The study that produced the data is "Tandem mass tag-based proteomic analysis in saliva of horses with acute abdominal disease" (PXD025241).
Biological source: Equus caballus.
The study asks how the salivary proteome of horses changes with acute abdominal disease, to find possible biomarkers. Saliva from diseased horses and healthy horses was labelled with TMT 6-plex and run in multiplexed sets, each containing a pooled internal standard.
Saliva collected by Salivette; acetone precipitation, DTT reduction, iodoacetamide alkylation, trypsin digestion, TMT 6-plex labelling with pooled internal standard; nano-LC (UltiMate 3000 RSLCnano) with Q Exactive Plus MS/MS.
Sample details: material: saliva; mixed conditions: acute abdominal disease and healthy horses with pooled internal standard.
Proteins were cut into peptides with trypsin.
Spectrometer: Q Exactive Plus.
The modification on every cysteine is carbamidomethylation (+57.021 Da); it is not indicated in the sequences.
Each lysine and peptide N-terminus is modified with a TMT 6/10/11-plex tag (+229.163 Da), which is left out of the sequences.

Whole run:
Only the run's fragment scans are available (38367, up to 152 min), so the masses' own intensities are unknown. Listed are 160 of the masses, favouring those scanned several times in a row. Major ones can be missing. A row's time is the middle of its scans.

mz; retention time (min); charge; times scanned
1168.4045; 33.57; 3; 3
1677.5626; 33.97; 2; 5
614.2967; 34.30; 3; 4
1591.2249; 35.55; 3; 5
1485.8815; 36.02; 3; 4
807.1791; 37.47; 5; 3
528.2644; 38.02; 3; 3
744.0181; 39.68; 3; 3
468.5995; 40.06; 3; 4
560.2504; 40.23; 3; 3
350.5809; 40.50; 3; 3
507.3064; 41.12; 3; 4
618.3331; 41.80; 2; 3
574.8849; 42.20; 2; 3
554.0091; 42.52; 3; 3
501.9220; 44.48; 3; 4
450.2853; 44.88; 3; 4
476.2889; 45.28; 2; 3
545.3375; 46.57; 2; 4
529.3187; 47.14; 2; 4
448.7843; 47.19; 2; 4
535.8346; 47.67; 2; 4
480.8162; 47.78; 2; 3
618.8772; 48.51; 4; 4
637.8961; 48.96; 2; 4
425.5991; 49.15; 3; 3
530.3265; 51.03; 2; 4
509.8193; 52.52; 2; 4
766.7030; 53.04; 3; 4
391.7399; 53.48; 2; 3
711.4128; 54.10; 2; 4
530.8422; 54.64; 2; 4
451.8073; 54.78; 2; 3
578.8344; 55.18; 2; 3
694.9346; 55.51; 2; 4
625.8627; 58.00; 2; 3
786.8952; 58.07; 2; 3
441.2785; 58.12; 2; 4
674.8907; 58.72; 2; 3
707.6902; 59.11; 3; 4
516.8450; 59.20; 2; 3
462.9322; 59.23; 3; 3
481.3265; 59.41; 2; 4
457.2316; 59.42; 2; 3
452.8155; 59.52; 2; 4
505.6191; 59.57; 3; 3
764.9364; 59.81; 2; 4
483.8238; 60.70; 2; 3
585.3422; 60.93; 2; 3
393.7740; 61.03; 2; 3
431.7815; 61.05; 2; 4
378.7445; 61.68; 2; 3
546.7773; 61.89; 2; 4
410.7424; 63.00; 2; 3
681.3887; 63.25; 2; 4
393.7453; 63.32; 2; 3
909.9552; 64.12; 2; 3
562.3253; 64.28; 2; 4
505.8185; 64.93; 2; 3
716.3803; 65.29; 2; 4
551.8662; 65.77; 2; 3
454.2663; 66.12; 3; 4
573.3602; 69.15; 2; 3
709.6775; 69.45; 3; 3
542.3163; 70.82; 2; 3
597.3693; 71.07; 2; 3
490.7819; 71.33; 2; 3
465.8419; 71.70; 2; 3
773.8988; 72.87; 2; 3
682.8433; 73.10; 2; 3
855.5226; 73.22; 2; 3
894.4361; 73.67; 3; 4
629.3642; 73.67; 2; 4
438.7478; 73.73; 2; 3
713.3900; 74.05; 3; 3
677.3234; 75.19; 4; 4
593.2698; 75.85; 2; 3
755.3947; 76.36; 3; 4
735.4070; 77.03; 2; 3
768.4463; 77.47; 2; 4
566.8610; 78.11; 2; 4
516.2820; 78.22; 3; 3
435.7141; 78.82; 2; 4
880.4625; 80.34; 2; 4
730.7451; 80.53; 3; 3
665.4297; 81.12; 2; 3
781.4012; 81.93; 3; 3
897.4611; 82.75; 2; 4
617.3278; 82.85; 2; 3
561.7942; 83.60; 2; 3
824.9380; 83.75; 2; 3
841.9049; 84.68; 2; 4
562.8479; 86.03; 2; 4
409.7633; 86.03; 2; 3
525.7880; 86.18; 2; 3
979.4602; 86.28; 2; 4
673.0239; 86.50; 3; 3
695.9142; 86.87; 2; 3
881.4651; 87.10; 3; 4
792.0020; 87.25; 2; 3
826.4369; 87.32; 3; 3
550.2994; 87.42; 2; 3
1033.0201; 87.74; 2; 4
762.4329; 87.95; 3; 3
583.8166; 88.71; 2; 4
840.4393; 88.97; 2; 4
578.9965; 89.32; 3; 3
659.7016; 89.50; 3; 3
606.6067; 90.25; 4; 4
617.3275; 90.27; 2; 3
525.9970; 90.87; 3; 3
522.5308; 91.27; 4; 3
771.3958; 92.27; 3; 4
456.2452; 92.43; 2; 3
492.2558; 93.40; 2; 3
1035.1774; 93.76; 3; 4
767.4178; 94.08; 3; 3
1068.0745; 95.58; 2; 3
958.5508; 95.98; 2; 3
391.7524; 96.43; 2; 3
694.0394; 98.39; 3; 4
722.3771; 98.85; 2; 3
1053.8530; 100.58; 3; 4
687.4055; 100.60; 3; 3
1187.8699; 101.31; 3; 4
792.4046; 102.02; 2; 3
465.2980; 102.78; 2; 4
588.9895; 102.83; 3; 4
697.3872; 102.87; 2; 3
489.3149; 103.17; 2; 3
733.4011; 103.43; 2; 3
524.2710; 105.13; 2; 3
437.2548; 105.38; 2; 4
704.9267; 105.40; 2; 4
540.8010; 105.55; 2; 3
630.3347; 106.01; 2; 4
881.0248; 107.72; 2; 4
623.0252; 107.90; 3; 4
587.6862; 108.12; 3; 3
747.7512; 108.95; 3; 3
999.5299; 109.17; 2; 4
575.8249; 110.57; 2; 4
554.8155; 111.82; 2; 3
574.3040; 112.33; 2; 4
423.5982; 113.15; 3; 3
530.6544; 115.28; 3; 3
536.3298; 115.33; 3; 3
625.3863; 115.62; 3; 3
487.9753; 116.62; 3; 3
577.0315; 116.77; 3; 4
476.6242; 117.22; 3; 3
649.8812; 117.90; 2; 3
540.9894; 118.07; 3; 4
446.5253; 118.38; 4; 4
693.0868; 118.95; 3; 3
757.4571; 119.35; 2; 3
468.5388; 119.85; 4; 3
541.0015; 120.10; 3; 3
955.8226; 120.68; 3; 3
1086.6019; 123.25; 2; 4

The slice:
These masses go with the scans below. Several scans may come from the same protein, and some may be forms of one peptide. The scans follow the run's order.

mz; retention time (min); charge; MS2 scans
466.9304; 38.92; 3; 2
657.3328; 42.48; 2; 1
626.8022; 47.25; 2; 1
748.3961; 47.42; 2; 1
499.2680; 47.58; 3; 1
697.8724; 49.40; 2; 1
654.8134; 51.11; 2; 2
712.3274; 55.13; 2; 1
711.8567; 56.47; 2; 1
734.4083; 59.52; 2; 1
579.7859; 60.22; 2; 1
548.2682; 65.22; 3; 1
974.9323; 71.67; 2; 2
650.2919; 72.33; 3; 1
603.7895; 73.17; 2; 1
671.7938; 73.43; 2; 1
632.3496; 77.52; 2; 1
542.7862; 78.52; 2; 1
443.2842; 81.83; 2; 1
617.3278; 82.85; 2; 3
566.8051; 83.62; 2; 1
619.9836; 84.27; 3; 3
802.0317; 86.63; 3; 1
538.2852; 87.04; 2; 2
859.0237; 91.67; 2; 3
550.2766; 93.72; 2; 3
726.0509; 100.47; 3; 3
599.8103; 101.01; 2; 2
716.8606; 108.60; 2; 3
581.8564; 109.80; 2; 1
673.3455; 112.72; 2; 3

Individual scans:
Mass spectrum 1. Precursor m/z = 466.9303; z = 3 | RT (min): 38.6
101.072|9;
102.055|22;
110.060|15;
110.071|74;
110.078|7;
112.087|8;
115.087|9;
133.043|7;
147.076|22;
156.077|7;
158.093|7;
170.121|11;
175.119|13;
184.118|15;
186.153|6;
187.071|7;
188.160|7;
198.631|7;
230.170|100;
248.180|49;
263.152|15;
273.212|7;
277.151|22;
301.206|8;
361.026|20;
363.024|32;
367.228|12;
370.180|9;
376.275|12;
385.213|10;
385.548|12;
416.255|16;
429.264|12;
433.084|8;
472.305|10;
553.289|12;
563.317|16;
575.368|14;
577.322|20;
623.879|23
Explained peaks:
101.072	Q immonium
102.055	E immonium
110.071	H immonium
147.076	y1
184.118	b1 2+
230.170	intact tag
277.151	b3 2+
367.228	b1
370.180	b5 2+
472.305	int GGK
553.289	b3
577.322	b7 2+
Best hit: HGEEGGKVQ - strong
From: Jacalin-type lectin domain-containing protein (A0A3Q2I8J7)

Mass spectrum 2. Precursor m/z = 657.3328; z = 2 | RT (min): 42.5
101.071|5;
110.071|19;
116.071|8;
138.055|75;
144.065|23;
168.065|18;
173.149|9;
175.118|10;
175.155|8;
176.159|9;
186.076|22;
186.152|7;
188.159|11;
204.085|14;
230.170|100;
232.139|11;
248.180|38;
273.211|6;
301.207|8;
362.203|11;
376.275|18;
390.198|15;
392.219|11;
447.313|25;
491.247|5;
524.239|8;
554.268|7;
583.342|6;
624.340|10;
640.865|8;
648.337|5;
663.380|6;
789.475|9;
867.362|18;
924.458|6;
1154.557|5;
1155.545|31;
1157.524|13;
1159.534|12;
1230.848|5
Explained peaks:
230.170	intact tag
362.203	a1
376.275	y1
390.198	b1
447.313	y2
491.247	b2
648.337	precursor-H2O 2+
663.380	y4
867.362	b5
924.458	y6
Best hit: CTCTDAK - very strong
From: Submaxillary mucin-like protein (F6V6S5)

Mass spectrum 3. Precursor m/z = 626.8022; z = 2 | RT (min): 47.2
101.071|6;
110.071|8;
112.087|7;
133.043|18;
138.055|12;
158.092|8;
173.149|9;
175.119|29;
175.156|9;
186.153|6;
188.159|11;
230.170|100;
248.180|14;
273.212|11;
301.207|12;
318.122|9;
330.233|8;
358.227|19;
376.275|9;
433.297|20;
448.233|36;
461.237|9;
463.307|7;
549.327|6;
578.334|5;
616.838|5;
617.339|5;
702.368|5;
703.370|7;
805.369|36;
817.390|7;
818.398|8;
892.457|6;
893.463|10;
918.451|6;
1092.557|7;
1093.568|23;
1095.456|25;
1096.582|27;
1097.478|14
Explained peaks:
101.071	Q immonium
112.087	R-NH3 immonium
133.043	C(cam) immonium
158.092	y1-NH3
175.119	y1
230.170	intact tag
273.212	a1
301.207	b1
318.122	y2-NH3
448.233	y3
461.237	b2
805.369	b5
918.451	b6
Best hit: ACTQDLCR - very strong
From: VWFD domain-containing protein (A0A3Q2HF40)

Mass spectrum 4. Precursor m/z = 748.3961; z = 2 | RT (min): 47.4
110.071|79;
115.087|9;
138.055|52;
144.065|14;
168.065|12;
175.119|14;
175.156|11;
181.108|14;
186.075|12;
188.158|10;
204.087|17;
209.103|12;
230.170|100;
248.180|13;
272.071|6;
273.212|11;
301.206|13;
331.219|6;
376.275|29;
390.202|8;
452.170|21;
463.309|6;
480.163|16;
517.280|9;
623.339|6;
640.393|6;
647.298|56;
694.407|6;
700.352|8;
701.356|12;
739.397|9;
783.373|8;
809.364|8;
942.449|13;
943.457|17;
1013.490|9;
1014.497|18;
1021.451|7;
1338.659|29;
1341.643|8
Explained peaks:
230.170	intact tag
331.219	b1
376.275	y1
517.280	b3
739.397	precursor-H2O 2+
1021.451	b7
Best hit: TGECENTVK - moderate
From: Submaxillary mucin-like protein (F6V6S5), if the peptide is right

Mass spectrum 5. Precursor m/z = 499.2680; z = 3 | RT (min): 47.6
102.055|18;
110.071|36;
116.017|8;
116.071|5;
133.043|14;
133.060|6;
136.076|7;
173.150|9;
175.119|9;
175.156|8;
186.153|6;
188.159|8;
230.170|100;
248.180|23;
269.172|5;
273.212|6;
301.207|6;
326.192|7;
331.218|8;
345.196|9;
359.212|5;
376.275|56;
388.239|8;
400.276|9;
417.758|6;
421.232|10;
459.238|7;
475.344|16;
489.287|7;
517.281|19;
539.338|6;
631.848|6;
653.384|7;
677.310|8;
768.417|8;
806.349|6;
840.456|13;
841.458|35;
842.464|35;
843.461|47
Explained peaks:
102.055	E immonium
133.043	C(cam) immonium
230.170	intact tag
331.218	b1
376.275	y1
388.239	b2
475.344	y2
489.287	a3
517.281	b3
677.310	b4
806.349	b5
Best hit: TGECENTVK - very strong
From: Submaxillary mucin-like protein (F6V6S5)

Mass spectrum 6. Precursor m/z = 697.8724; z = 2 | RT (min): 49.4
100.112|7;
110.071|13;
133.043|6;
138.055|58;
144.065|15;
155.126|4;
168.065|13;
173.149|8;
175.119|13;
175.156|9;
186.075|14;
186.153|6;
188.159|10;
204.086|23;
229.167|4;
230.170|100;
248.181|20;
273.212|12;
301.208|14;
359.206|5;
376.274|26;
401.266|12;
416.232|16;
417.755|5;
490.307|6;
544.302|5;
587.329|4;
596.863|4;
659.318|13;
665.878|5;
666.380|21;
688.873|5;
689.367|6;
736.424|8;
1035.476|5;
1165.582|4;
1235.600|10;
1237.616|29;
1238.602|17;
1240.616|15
Explained peaks:
133.043	C(cam) immonium
230.170	intact tag
273.212	a1
301.208	b1
376.274	y1
416.232	b2
544.302	b3
659.318	b4
688.873	precursor-H2O 2+
689.367	precursor-NH3 2+
736.424	y4
Best hit: ADQDTCVK - very strong
From: Haptoglobin (LOC100067869, F6XWM5)

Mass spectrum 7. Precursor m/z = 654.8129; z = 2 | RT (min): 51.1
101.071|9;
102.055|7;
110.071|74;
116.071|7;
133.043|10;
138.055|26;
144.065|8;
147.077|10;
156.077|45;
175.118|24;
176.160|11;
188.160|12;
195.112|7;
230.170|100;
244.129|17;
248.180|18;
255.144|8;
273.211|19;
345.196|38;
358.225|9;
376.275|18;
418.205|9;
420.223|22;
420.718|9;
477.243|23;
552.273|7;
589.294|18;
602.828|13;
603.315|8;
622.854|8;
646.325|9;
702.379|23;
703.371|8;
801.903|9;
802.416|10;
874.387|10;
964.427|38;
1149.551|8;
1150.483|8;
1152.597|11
Explained peaks:
133.043	C(cam) immonium
175.118	y1
230.170	intact tag
345.196	b1
418.205	y3-NH3
874.387	b6
964.427	y8
Best hit: DPCSANPYR - weak
From: a variant or close relative of VWFD domain-containing protein (A0A3Q2HF40), if the peptide is right

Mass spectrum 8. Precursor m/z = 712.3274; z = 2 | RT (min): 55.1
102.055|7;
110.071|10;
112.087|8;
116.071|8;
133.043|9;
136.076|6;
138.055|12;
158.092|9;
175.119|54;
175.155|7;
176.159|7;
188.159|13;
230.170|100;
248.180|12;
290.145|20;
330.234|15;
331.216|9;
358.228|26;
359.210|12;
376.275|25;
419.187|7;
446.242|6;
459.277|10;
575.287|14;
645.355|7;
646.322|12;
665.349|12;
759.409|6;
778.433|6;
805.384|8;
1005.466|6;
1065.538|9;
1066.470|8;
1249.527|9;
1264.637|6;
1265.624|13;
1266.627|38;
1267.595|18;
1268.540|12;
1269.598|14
Explained peaks:
102.055	E immonium
112.087	R-NH3 immonium
133.043	C(cam) immonium
158.092	y1-NH3
175.119	y1
230.170	intact tag
290.145	y2
330.234	a1
358.228	b1
419.187	y3
459.277	b2
645.355	b3
805.384	b4
1005.466	b6
1249.527	b8
Best hit: QTWCAEEDR - strong
From: Submaxillary mucin-like protein (F6V6S5)

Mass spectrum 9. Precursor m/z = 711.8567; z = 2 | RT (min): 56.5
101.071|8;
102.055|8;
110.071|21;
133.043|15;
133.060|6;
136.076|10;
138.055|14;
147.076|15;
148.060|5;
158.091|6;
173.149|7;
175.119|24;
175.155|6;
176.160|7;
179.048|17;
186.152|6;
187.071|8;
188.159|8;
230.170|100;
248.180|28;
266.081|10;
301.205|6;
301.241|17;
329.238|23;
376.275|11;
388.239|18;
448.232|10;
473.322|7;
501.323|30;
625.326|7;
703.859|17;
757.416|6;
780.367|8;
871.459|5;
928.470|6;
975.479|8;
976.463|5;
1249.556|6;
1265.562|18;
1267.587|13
Relative to scan 3, this peptide measures about 170.11 Da heavier. Shared peaks include that scan's y1 and y3. Moved by the same mass: that scan's b5 to 975.479 (b7 here).
Explained peaks:
101.071	Q immonium
133.043	C(cam) immonium
158.091	y1-NH3
175.119	y1
230.170	intact tag
301.241	a1
329.238	b1
448.232	y3
975.479	b7
Best hit: VAACTQDLCR - weak
From: VWFD domain-containing protein (A0A3Q2HF40), if the peptide is right

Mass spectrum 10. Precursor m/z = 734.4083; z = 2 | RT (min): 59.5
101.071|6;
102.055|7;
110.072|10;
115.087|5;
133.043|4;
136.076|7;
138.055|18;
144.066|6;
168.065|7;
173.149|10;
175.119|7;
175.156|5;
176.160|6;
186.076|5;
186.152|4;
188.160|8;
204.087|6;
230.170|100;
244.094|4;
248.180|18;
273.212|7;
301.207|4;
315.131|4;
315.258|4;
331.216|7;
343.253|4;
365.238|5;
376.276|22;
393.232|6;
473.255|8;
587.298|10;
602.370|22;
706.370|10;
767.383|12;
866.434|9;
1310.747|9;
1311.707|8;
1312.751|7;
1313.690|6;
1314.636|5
Explained peaks:
102.055	E immonium
136.076	Y immonium
230.170	intact tag
365.238	a1
376.276	y1
393.232	b1
602.370	y3
767.383	b5
866.434	b6
Best hit: YEGSTVPEK - very strong
From: Haptoglobin (LOC100067869, F6XWM5)

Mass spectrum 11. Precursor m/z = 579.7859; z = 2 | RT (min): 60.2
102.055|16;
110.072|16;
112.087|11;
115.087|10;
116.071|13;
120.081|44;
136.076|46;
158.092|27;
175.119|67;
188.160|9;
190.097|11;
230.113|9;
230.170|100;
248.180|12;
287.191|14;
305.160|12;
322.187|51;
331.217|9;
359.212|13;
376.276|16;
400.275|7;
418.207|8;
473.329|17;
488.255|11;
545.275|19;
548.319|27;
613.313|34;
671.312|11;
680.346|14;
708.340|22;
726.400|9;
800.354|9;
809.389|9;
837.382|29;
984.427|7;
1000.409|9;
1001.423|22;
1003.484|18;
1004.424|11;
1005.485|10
Explained peaks:
102.055	E immonium
112.087	R-NH3 immonium
120.081	F immonium
136.076	Y immonium
158.092	y1-NH3
175.119	y1
230.170	intact tag
305.160	y2-NH3
322.187	y2
331.217	a1
359.212	b1
488.255	b2
545.275	b3
671.312	y5
680.346	a4
708.340	b4
800.354	y6
809.389	a5
837.382	b5
Best hit: EEGYEFR - very strong
From: Submaxillary mucin-like protein (F6V6S5)

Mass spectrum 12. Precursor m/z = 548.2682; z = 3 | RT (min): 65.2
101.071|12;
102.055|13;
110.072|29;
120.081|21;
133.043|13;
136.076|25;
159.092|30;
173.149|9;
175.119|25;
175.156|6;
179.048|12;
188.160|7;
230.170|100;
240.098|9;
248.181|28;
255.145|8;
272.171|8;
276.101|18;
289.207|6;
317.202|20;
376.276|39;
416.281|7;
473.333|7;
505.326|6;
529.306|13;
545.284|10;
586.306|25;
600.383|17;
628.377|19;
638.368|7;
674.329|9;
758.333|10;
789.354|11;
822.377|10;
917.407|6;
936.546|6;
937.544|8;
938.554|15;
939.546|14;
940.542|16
Explained peaks:
110.072	H immonium
133.043	C(cam) immonium
159.092	W immonium
175.119	y1
230.170	intact tag
289.207	a1
317.202	b1
586.306	b4
758.333	y6
Best hit: SPGDIWTANCHR - weak
From: Submaxillary mucin-like protein (F6V6S5), if the peptide is right

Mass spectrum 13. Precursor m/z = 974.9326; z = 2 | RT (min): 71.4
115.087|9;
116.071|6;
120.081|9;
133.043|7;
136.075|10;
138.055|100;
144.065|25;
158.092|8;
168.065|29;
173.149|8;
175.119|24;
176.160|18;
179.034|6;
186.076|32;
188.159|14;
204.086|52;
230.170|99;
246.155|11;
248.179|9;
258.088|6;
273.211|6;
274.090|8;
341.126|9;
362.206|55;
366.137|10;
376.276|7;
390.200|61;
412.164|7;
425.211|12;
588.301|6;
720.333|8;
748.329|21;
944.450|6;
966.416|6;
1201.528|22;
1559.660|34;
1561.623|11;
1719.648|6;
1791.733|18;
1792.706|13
Explained peaks:
120.081	F immonium
133.043	C(cam) immonium
136.075	Y immonium
158.092	y1-NH3
175.119	y1
230.170	intact tag
362.206	a1
390.200	b1
425.211	y3
588.301	b3
720.333	a4
748.329	b4
944.450	y8
966.416	precursor-NH3 2+
1201.528	y10
1559.660	y13
Best hit: CPTCPCATFAEYSR - strong
From: VWFD domain-containing protein (A0A3Q2HF40)

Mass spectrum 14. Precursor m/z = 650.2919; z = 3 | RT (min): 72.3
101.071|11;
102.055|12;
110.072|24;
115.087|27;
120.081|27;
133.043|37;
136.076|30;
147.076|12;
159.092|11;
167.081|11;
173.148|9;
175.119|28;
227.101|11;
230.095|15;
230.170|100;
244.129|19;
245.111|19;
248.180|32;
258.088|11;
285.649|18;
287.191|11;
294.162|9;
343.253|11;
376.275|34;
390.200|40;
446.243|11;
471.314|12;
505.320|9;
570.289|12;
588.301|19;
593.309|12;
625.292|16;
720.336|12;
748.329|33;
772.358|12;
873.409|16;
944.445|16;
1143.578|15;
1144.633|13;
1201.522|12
The same neutral mass as scan 13, in a different charge state. Recurring here: scan 13's b1, b3, b4, y1, y8 and y10.
Explained peaks:
102.055	E immonium
120.081	F immonium
133.043	C(cam) immonium
136.076	Y immonium
175.119	y1
230.170	intact tag
390.200	b1
570.289	b3-H2O
588.301	b3
625.292	y5
720.336	a4
748.329	b4
772.358	y6
873.409	y7
944.445	y8
1201.522	y10
Best hit: CPTCPCATFAEYSR - very strong
From: VWFD domain-containing protein (A0A3Q2HF40)

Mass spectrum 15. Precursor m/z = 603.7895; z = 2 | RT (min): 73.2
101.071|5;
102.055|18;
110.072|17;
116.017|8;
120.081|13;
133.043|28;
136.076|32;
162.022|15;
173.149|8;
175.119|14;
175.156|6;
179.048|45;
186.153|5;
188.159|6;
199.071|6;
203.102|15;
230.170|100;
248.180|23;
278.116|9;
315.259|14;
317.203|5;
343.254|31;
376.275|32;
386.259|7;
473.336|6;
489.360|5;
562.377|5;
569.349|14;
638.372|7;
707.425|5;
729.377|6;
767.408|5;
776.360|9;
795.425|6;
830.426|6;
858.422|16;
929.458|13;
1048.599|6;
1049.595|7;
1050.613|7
Explained peaks:
102.055	E immonium
133.043	C(cam) immonium
179.048	y1
230.170	intact tag
278.116	y2
315.259	a1
343.254	b1
569.349	b3
729.377	b4
830.426	a5
858.422	b5
929.458	b6
Best hit: LPECEAVC - very strong
From: Haptoglobin (LOC100067869, F6XWM5)

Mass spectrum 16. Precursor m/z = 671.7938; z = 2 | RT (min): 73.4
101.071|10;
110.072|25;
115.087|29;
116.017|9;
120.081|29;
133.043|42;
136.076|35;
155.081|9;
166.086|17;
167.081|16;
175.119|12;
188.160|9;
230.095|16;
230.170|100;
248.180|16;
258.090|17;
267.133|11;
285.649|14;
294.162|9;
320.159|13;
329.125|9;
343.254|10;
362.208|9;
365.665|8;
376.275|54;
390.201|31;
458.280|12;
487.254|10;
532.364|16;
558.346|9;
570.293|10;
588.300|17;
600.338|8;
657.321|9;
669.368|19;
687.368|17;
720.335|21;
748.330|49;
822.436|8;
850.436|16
Compared with scan 13, the neutral mass is about 606.28 Da lighter. Shared peaks include scan 13's b1, b3 and b4.
Explained peaks:
120.081	F immonium
133.043	C(cam) immonium
166.086	y1
230.170	intact tag
267.133	y2
320.159	y3-H2O
329.125	int PCA
362.208	a1
390.201	b1
487.254	b2
570.293	b3-H2O
588.300	b3
720.335	a4
748.330	b4
Best hit: CPTCPCATF - very strong
From: VWFD domain-containing protein (A0A3Q2HF40)

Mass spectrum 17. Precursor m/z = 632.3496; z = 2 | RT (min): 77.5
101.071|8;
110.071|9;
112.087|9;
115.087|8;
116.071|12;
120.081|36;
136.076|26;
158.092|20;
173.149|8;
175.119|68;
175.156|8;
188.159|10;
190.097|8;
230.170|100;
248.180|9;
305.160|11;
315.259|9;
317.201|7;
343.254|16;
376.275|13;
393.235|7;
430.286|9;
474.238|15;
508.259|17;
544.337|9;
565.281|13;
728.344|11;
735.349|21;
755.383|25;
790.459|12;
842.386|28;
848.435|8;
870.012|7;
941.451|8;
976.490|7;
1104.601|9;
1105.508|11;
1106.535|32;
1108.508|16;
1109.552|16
Explained peaks:
101.071	Q immonium
112.087	R-NH3 immonium
120.081	F immonium
158.092	y1-NH3
175.119	y1
230.170	intact tag
474.238	b2
735.349	b4
790.459	y6
848.435	b5
976.490	b6
Best hit: EDFNIQLR - very strong
From: VWFD domain-containing protein (A0A3Q2HF40)

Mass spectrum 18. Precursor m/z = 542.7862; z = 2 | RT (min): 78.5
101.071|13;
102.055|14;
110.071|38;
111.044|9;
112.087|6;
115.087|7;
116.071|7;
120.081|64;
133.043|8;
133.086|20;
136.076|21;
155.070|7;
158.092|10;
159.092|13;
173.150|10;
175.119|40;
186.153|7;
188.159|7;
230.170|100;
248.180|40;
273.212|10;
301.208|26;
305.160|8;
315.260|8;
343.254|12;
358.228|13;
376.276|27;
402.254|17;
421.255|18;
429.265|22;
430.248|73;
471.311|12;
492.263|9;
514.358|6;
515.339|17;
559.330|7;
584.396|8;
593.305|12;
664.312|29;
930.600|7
Explained peaks:
112.087	R-NH3 immonium
120.081	F immonium
158.092	y1-NH3
175.119	y1
230.170	intact tag
305.160	y2-NH3
421.255	y3
492.263	b2
593.305	y5
664.312	b4
Best hit: FDGDVFR - strong
From: a variant or close relative of VWFD domain-containing protein (A0A3Q2HF40)

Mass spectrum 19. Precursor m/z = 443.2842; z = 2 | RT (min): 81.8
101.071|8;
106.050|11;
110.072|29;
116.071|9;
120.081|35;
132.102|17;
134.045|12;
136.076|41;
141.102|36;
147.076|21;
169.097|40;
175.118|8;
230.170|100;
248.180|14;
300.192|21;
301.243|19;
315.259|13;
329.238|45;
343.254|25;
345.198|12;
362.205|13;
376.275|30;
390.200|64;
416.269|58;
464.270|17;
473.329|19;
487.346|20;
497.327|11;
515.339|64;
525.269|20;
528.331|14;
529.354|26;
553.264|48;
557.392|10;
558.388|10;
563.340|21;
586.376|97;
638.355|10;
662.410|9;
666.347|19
Explained peaks:
132.102	y1
230.170	intact tag
300.192	y3
301.243	a1
329.238	b1
416.269	b2
487.346	a3
497.327	b3-H2O
515.339	b3
586.376	b4
Best hit: VSVAPAL - strong
From: Jacalin-type lectin domain-containing protein (A0A3Q2I8J7)

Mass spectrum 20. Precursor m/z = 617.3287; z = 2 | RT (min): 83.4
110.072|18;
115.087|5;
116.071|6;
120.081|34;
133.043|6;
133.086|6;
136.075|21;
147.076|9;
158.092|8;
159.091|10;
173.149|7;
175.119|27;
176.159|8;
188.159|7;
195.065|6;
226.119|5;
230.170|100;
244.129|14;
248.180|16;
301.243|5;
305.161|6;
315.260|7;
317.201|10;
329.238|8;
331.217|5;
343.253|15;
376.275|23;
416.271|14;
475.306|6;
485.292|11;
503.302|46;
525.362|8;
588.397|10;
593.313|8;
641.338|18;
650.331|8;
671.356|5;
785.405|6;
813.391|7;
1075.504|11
Explained peaks:
120.081	F immonium
136.075	Y immonium
158.092	y1-NH3
175.119	y1
230.170	intact tag
305.161	y2-NH3
331.217	b1
593.313	b3
641.338	y5
650.331	b4
785.405	a5
813.391	b5
Best hit: TFDGYVFR - very strong
From: VWFD domain-containing protein (A0A3Q2HF40)

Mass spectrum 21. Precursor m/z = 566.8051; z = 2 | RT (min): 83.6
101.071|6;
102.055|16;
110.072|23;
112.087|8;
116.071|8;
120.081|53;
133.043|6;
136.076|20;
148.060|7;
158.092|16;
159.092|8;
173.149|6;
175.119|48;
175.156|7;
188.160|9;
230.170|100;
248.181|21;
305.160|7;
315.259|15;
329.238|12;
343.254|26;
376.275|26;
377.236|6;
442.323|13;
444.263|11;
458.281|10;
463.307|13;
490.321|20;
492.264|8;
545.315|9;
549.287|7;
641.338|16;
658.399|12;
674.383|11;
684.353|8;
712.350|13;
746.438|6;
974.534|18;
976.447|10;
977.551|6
Compared with scan 20, the neutral mass is about 101.05 Da lighter. The peaks in common include scan 20's y1 and y5. Moved by the same mass: scan 20's b3 to 492.264 (b2 here), b4 to 549.287 (b3 here), b5 to 712.350 (b4 here).
Explained peaks:
112.087	R-NH3 immonium
120.081	F immonium
136.076	Y immonium
158.092	y1-NH3
175.119	y1
230.170	intact tag
305.160	y2-NH3
377.236	b1
492.264	b2
549.287	b3
641.338	y5
684.353	a4
712.350	b4
Best hit: FDGYVFR - very strong
From: VWFD domain-containing protein (A0A3Q2HF40)

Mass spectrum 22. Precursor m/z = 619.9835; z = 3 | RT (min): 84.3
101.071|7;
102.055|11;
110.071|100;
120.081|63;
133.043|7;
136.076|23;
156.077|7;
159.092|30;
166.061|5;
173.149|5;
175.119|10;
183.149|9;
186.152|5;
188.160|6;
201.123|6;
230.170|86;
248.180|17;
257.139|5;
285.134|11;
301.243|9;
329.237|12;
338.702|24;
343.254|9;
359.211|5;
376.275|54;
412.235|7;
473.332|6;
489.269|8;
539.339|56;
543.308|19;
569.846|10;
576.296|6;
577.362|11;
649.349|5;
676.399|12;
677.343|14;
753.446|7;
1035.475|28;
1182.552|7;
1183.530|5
Explained peaks:
110.071	H immonium
120.081	F immonium
133.043	C(cam) immonium
136.076	Y immonium
159.092	W immonium
230.170	intact tag
257.139	int FH-CO
285.134	int FH
301.243	a1
329.237	b1
338.702	y3 2+
376.275	y1
412.235	y4 2+
489.269	b2
539.339	y2
576.296	b3
649.349	a4
676.399	y3
677.343	b4
1035.475	b7
1182.552	b8
Best hit: VCSTWGDFHYK - very strong
From: VWFD domain-containing protein (A0A3Q2HF40)

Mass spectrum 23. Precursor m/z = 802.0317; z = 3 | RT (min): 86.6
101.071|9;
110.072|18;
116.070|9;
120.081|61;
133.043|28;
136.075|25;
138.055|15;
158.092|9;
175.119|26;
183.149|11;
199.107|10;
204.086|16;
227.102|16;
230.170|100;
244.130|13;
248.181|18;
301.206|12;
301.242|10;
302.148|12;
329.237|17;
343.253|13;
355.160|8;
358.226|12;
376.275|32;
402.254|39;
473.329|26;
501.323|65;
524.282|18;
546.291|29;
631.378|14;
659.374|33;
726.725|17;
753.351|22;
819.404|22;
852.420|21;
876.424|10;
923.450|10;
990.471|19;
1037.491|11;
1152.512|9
Explained peaks:
120.081	F immonium
133.043	C(cam) immonium
158.092	y1-NH3
175.119	y1
230.170	intact tag
301.242	a1
329.237	b1
524.282	y4
546.291	b3
631.378	a4
659.374	b4
753.351	y6
819.404	b5
852.420	y7
876.424	b6
923.450	y8
990.471	b7
1037.491	y9
Best hit: VCGLCGNFDDNAVNDFTTR - very strong
From: a variant or close relative of VWFD domain-containing protein (A0A3Q2HF40)

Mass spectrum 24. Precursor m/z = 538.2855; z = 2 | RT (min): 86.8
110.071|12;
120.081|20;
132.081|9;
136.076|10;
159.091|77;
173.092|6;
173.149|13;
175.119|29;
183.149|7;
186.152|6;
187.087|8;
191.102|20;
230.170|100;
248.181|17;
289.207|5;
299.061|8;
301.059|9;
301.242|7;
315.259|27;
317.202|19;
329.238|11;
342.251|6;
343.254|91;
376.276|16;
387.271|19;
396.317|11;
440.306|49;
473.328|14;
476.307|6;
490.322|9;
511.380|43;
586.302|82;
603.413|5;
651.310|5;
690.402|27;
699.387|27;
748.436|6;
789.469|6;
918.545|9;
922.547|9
Explained peaks:
159.091	W immonium
173.092	y2-H2O
191.102	y2
230.170	intact tag
289.207	a1
317.202	b1
586.302	b4
699.387	b5
Best hit: SPGDIWTA - strong
From: Submaxillary mucin-like protein (F6V6S5)

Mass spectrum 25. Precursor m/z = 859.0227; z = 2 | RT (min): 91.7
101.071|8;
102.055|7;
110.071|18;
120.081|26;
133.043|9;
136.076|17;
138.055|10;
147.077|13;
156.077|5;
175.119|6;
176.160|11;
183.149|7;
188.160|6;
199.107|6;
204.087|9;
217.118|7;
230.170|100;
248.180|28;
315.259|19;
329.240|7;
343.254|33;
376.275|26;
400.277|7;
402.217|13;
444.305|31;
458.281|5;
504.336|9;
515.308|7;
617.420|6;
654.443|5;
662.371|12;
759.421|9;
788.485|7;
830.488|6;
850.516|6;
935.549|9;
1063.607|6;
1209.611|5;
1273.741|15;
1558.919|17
Explained peaks:
101.071	Q immonium
120.081	F immonium
230.170	intact tag
315.259	a1
343.254	b1
376.275	y1
444.305	b2
504.336	y2
617.420	y3
654.443	b4
788.485	y5
850.516	precursor-NH3 2+
935.549	y6
1063.607	y7
1273.741	y9
Best hit: LTPLQFGNLQK - very strong
From: VWFD domain-containing protein (A0A3Q2HF40)

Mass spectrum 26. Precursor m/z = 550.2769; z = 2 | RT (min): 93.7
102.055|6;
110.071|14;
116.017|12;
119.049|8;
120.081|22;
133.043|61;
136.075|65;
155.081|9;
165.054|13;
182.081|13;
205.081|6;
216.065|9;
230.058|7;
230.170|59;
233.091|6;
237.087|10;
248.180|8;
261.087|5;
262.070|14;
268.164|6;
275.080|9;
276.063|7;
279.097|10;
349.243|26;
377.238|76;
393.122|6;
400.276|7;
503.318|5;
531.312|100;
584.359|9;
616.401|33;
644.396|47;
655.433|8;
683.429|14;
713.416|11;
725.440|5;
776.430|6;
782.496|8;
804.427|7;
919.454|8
Explained peaks:
120.081	F immonium
133.043	C(cam) immonium
136.075	Y immonium
155.081	int PG
182.081	y1
230.170	intact tag
268.164	int PGL
275.080	int CN
279.097	y2-NH3
349.243	a1
377.238	b1
503.318	a3
531.312	b3
616.401	a4
644.396	b4
776.430	a5
804.427	b5
Best hit: FPGLCNY - strong
From: VWFD domain-containing protein (A0A3Q2HF40)

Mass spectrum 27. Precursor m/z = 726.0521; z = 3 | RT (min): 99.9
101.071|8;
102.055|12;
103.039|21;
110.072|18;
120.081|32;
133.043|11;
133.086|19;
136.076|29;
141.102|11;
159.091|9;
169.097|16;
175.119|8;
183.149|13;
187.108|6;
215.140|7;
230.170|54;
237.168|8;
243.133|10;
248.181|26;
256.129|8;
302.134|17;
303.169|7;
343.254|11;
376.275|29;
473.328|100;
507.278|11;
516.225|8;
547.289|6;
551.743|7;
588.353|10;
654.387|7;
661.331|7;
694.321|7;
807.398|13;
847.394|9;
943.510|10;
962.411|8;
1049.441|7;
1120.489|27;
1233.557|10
Explained peaks:
102.055	E immonium
159.091	W immonium
230.170	intact tag
237.168	y2 2+
376.275	y1
473.328	y2
547.289	b2
588.353	y3
661.331	b3
847.394	b5
962.411	b6
1049.441	b7
1120.489	b8
1233.557	b9
Best hit: MWNGEDSALLELDPK - very strong
From: VWFD domain-containing protein (A0A3Q2HF40)

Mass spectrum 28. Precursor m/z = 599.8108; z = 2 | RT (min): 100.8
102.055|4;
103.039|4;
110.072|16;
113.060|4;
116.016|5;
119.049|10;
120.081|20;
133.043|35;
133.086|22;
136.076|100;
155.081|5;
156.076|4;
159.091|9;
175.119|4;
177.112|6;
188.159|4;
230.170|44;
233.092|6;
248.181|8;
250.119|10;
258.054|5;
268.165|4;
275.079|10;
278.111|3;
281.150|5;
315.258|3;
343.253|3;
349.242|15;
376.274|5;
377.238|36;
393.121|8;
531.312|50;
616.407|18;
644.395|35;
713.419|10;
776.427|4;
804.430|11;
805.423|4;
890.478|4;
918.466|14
Against scan 26, this peptide measures about 99.07 Da heavier. Shared peaks include scan 26's b1, b3, b4 and b5. Shifted by that mass: that scan's y1 to 281.150 (y2 here).
Explained peaks:
120.081	F immonium
133.043	C(cam) immonium
136.076	Y immonium
155.081	int PG
230.170	intact tag
250.119	int NY-CO
268.165	int PGL
275.079	int CN
278.111	int NY
281.150	y2
349.242	a1
377.238	b1
531.312	b3
644.395	b4
776.427	a5
804.430	b5
890.478	a6
918.466	b6
Best hit: FPGLCNYV - strong
From: VWFD domain-containing protein (A0A3Q2HF40)

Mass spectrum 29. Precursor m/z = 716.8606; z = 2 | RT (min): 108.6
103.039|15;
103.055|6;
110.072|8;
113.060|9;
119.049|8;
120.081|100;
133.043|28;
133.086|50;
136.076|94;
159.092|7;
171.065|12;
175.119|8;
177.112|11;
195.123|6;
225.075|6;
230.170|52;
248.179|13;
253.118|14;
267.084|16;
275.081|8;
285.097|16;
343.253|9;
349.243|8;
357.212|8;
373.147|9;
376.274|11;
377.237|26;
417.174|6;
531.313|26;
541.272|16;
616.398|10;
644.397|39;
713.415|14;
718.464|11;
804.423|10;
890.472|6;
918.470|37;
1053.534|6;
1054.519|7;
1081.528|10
Relative to scan 28, the neutral mass is about 234.10 Da heavier. The peaks in common include scan 28's b1, b3, b4, b5 and b6.
Explained peaks:
120.081	F immonium
133.043	C(cam) immonium
136.076	Y immonium
230.170	intact tag
253.118	y2
275.081	int CN
349.243	a1
377.237	b1
531.313	b3
616.398	a4
644.397	b4
804.423	b5
890.472	a6
918.470	b6
1053.534	a7
1081.528	b7
Best hit: FPGLCNYVFS - very strong
From: VWFD domain-containing protein (A0A3Q2HF40)

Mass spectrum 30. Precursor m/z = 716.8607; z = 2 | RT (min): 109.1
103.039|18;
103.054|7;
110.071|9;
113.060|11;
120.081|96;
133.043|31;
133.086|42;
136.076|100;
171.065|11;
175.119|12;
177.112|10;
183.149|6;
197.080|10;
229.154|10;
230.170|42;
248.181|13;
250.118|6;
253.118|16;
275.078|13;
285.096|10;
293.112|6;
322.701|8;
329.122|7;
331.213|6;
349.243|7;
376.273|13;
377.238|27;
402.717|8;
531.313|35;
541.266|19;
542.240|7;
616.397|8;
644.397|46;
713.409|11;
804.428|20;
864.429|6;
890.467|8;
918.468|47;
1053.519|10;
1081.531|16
Same precursor as scan 29. Shared peaks include scan 29's b1, b3, b4, b5, b6, b7 and y2.
Explained peaks:
120.081	F immonium
133.043	C(cam) immonium
136.076	Y immonium
230.170	intact tag
253.118	y2
275.078	int CN
349.243	a1
377.238	b1
531.313	b3
542.240	int PGLCN
616.397	a4
644.397	b4
804.428	b5
918.468	b6
1081.531	b7
Best hit: FPGLCNYVFS - very strong
From: VWFD domain-containing protein (A0A3Q2HF40)

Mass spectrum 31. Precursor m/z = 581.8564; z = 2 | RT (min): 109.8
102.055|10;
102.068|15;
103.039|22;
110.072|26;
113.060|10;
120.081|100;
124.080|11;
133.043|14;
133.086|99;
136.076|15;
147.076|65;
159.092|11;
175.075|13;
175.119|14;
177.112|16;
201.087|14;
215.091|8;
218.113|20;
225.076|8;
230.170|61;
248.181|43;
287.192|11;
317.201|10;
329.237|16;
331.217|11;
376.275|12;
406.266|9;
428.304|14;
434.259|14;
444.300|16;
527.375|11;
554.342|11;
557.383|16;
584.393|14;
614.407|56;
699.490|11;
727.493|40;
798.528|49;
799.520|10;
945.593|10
Explained peaks:
120.081	F immonium
147.076	y1
201.087	y2-NH3
218.113	y2
230.170	intact tag
331.217	b1
444.300	b2
557.383	b3
614.407	b4
727.493	b5
798.528	b6
945.593	b7
Best hit: TLLGLAFAQ - very strong
From: VWFD domain-containing protein (A0A3Q2HF40)

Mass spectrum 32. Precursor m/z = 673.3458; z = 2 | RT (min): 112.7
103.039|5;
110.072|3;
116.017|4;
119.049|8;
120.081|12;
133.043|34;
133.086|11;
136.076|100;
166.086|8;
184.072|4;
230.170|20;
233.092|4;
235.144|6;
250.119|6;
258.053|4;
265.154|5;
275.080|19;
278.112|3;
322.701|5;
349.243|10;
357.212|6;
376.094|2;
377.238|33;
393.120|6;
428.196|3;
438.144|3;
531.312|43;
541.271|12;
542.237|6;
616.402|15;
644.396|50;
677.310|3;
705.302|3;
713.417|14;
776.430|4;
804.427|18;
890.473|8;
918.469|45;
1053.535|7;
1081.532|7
Against scan 29, the neutral mass is about 87.03 Da lighter. Recurring here: that scan's b1, b3, b4, b5, b6 and b7. Moved by the same mass: scan 29's y2 to 166.086 (y1 here).
Explained peaks:
120.081	F immonium
133.043	C(cam) immonium
136.076	Y immonium
166.086	y1
230.170	intact tag
250.119	int NY-CO
265.154	y2
275.080	int CN
278.112	int NY
349.243	a1
377.238	b1
428.196	int PGLC
438.144	int CNY
531.312	b3
542.237	int PGLCN
616.402	a4
644.396	b4
705.302	int PGLCNY
776.430	a5
804.427	b5
890.473	a6
918.469	b6
1053.535	a7
1081.532	b7
Best hit: FPGLCNYVF - very strong
From: VWFD domain-containing protein (A0A3Q2HF40)

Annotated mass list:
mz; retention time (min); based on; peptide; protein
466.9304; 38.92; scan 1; HGEEGGKVQ; Jacalin-type lectin domain-containing protein (A0A3Q2I8J7)
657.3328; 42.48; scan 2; CTCTDAK; Submaxillary mucin-like protein (F6V6S5)
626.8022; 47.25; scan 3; ACTQDLCR; VWFD domain-containing protein (A0A3Q2HF40)
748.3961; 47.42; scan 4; TGECENTVK (uncertain); Submaxillary mucin-like protein (F6V6S5), if the peptide is right
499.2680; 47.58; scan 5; TGECENTVK; Submaxillary mucin-like protein (F6V6S5)
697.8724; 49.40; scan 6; ADQDTCVK; Haptoglobin (F6XWM5)
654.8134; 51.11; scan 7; DPCSANPYR (uncertain); a variant or close relative of VWFD domain-containing protein (A0A3Q2HF40), if the peptide is right
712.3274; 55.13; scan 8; QTWCAEEDR; Submaxillary mucin-like protein (F6V6S5)
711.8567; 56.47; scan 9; VAACTQDLCR (uncertain); VWFD domain-containing protein (A0A3Q2HF40), if the peptide is right
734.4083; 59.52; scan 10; YEGSTVPEK; Haptoglobin (F6XWM5)
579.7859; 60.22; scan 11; EEGYEFR; Submaxillary mucin-like protein (F6V6S5)
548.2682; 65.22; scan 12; SPGDIWTANCHR (only a guess); Submaxillary mucin-like protein (F6V6S5), if the peptide is right
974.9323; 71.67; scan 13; CPTCPCATFAEYSR; VWFD domain-containing protein (A0A3Q2HF40)
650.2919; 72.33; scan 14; CPTCPCATFAEYSR; VWFD domain-containing protein (A0A3Q2HF40)
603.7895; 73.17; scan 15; LPECEAVC; Haptoglobin (F6XWM5)
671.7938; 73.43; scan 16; CPTCPCATF; VWFD domain-containing protein (A0A3Q2HF40)
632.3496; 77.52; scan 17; EDFNIQLR; VWFD domain-containing protein (A0A3Q2HF40)
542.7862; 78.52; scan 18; FDGDVFR; a variant or close relative of VWFD domain-containing protein (A0A3Q2HF40)
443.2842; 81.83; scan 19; VSVAPAL; Jacalin-type lectin domain-containing protein (A0A3Q2I8J7)
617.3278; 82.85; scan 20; TFDGYVFR; VWFD domain-containing protein (A0A3Q2HF40)
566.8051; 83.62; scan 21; FDGYVFR; VWFD domain-containing protein (A0A3Q2HF40)
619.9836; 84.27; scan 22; VCSTWGDFHYK; VWFD domain-containing protein (A0A3Q2HF40)
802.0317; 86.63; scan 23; VCGLCGNFDDNAVNDFTTR; a variant or close relative of VWFD domain-containing protein (A0A3Q2HF40)
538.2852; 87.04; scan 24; SPGDIWTA; Submaxillary mucin-like protein (F6V6S5)
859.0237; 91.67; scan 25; LTPLQFGNLQK; VWFD domain-containing protein (A0A3Q2HF40)
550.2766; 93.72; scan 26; FPGLCNY; VWFD domain-containing protein (A0A3Q2HF40)
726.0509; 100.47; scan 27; MWNGEDSALLELDPK; VWFD domain-containing protein (A0A3Q2HF40)
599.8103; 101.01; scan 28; FPGLCNYV; VWFD domain-containing protein (A0A3Q2HF40)
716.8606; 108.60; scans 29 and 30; FPGLCNYVFS; VWFD domain-containing protein (A0A3Q2HF40)
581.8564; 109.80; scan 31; TLLGLAFAQ; VWFD domain-containing protein (A0A3Q2HF40)
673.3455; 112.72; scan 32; FPGLCNYVF; VWFD domain-containing protein (A0A3Q2HF40)

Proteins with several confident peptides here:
- Scans 1 and 19: 2 peptides of Jacalin-type lectin domain-containing protein (A0A3Q2I8J7). These scans cover residues 89-95 and 113-121 of its 216 residues.
- Scans 2, 5, 8, 11 and 24: 5 peptides of Submaxillary mucin-like protein (F6V6S5). These scans cover residues 260-267, 272-278, 359-367, 406-414 and 429-435 of its 472 residues. Scans 4 and 12 may belong here too.
- Scans 3, 13, 14, 16, 17, 18, 20, 21, 22, 23, 25, 26, 27, 28, 29, 30, 31 and 32: 16 peptides of VWFD domain-containing protein (A0A3Q2HF40) or of its close relatives. Scans 7 and 9 may belong here too.
- Scans 6, 10 and 15: 3 peptides of Haptoglobin (LOC100067869, F6XWM5). These scans cover residues 102-109, 264-271 and 273-281 of its 366 residues.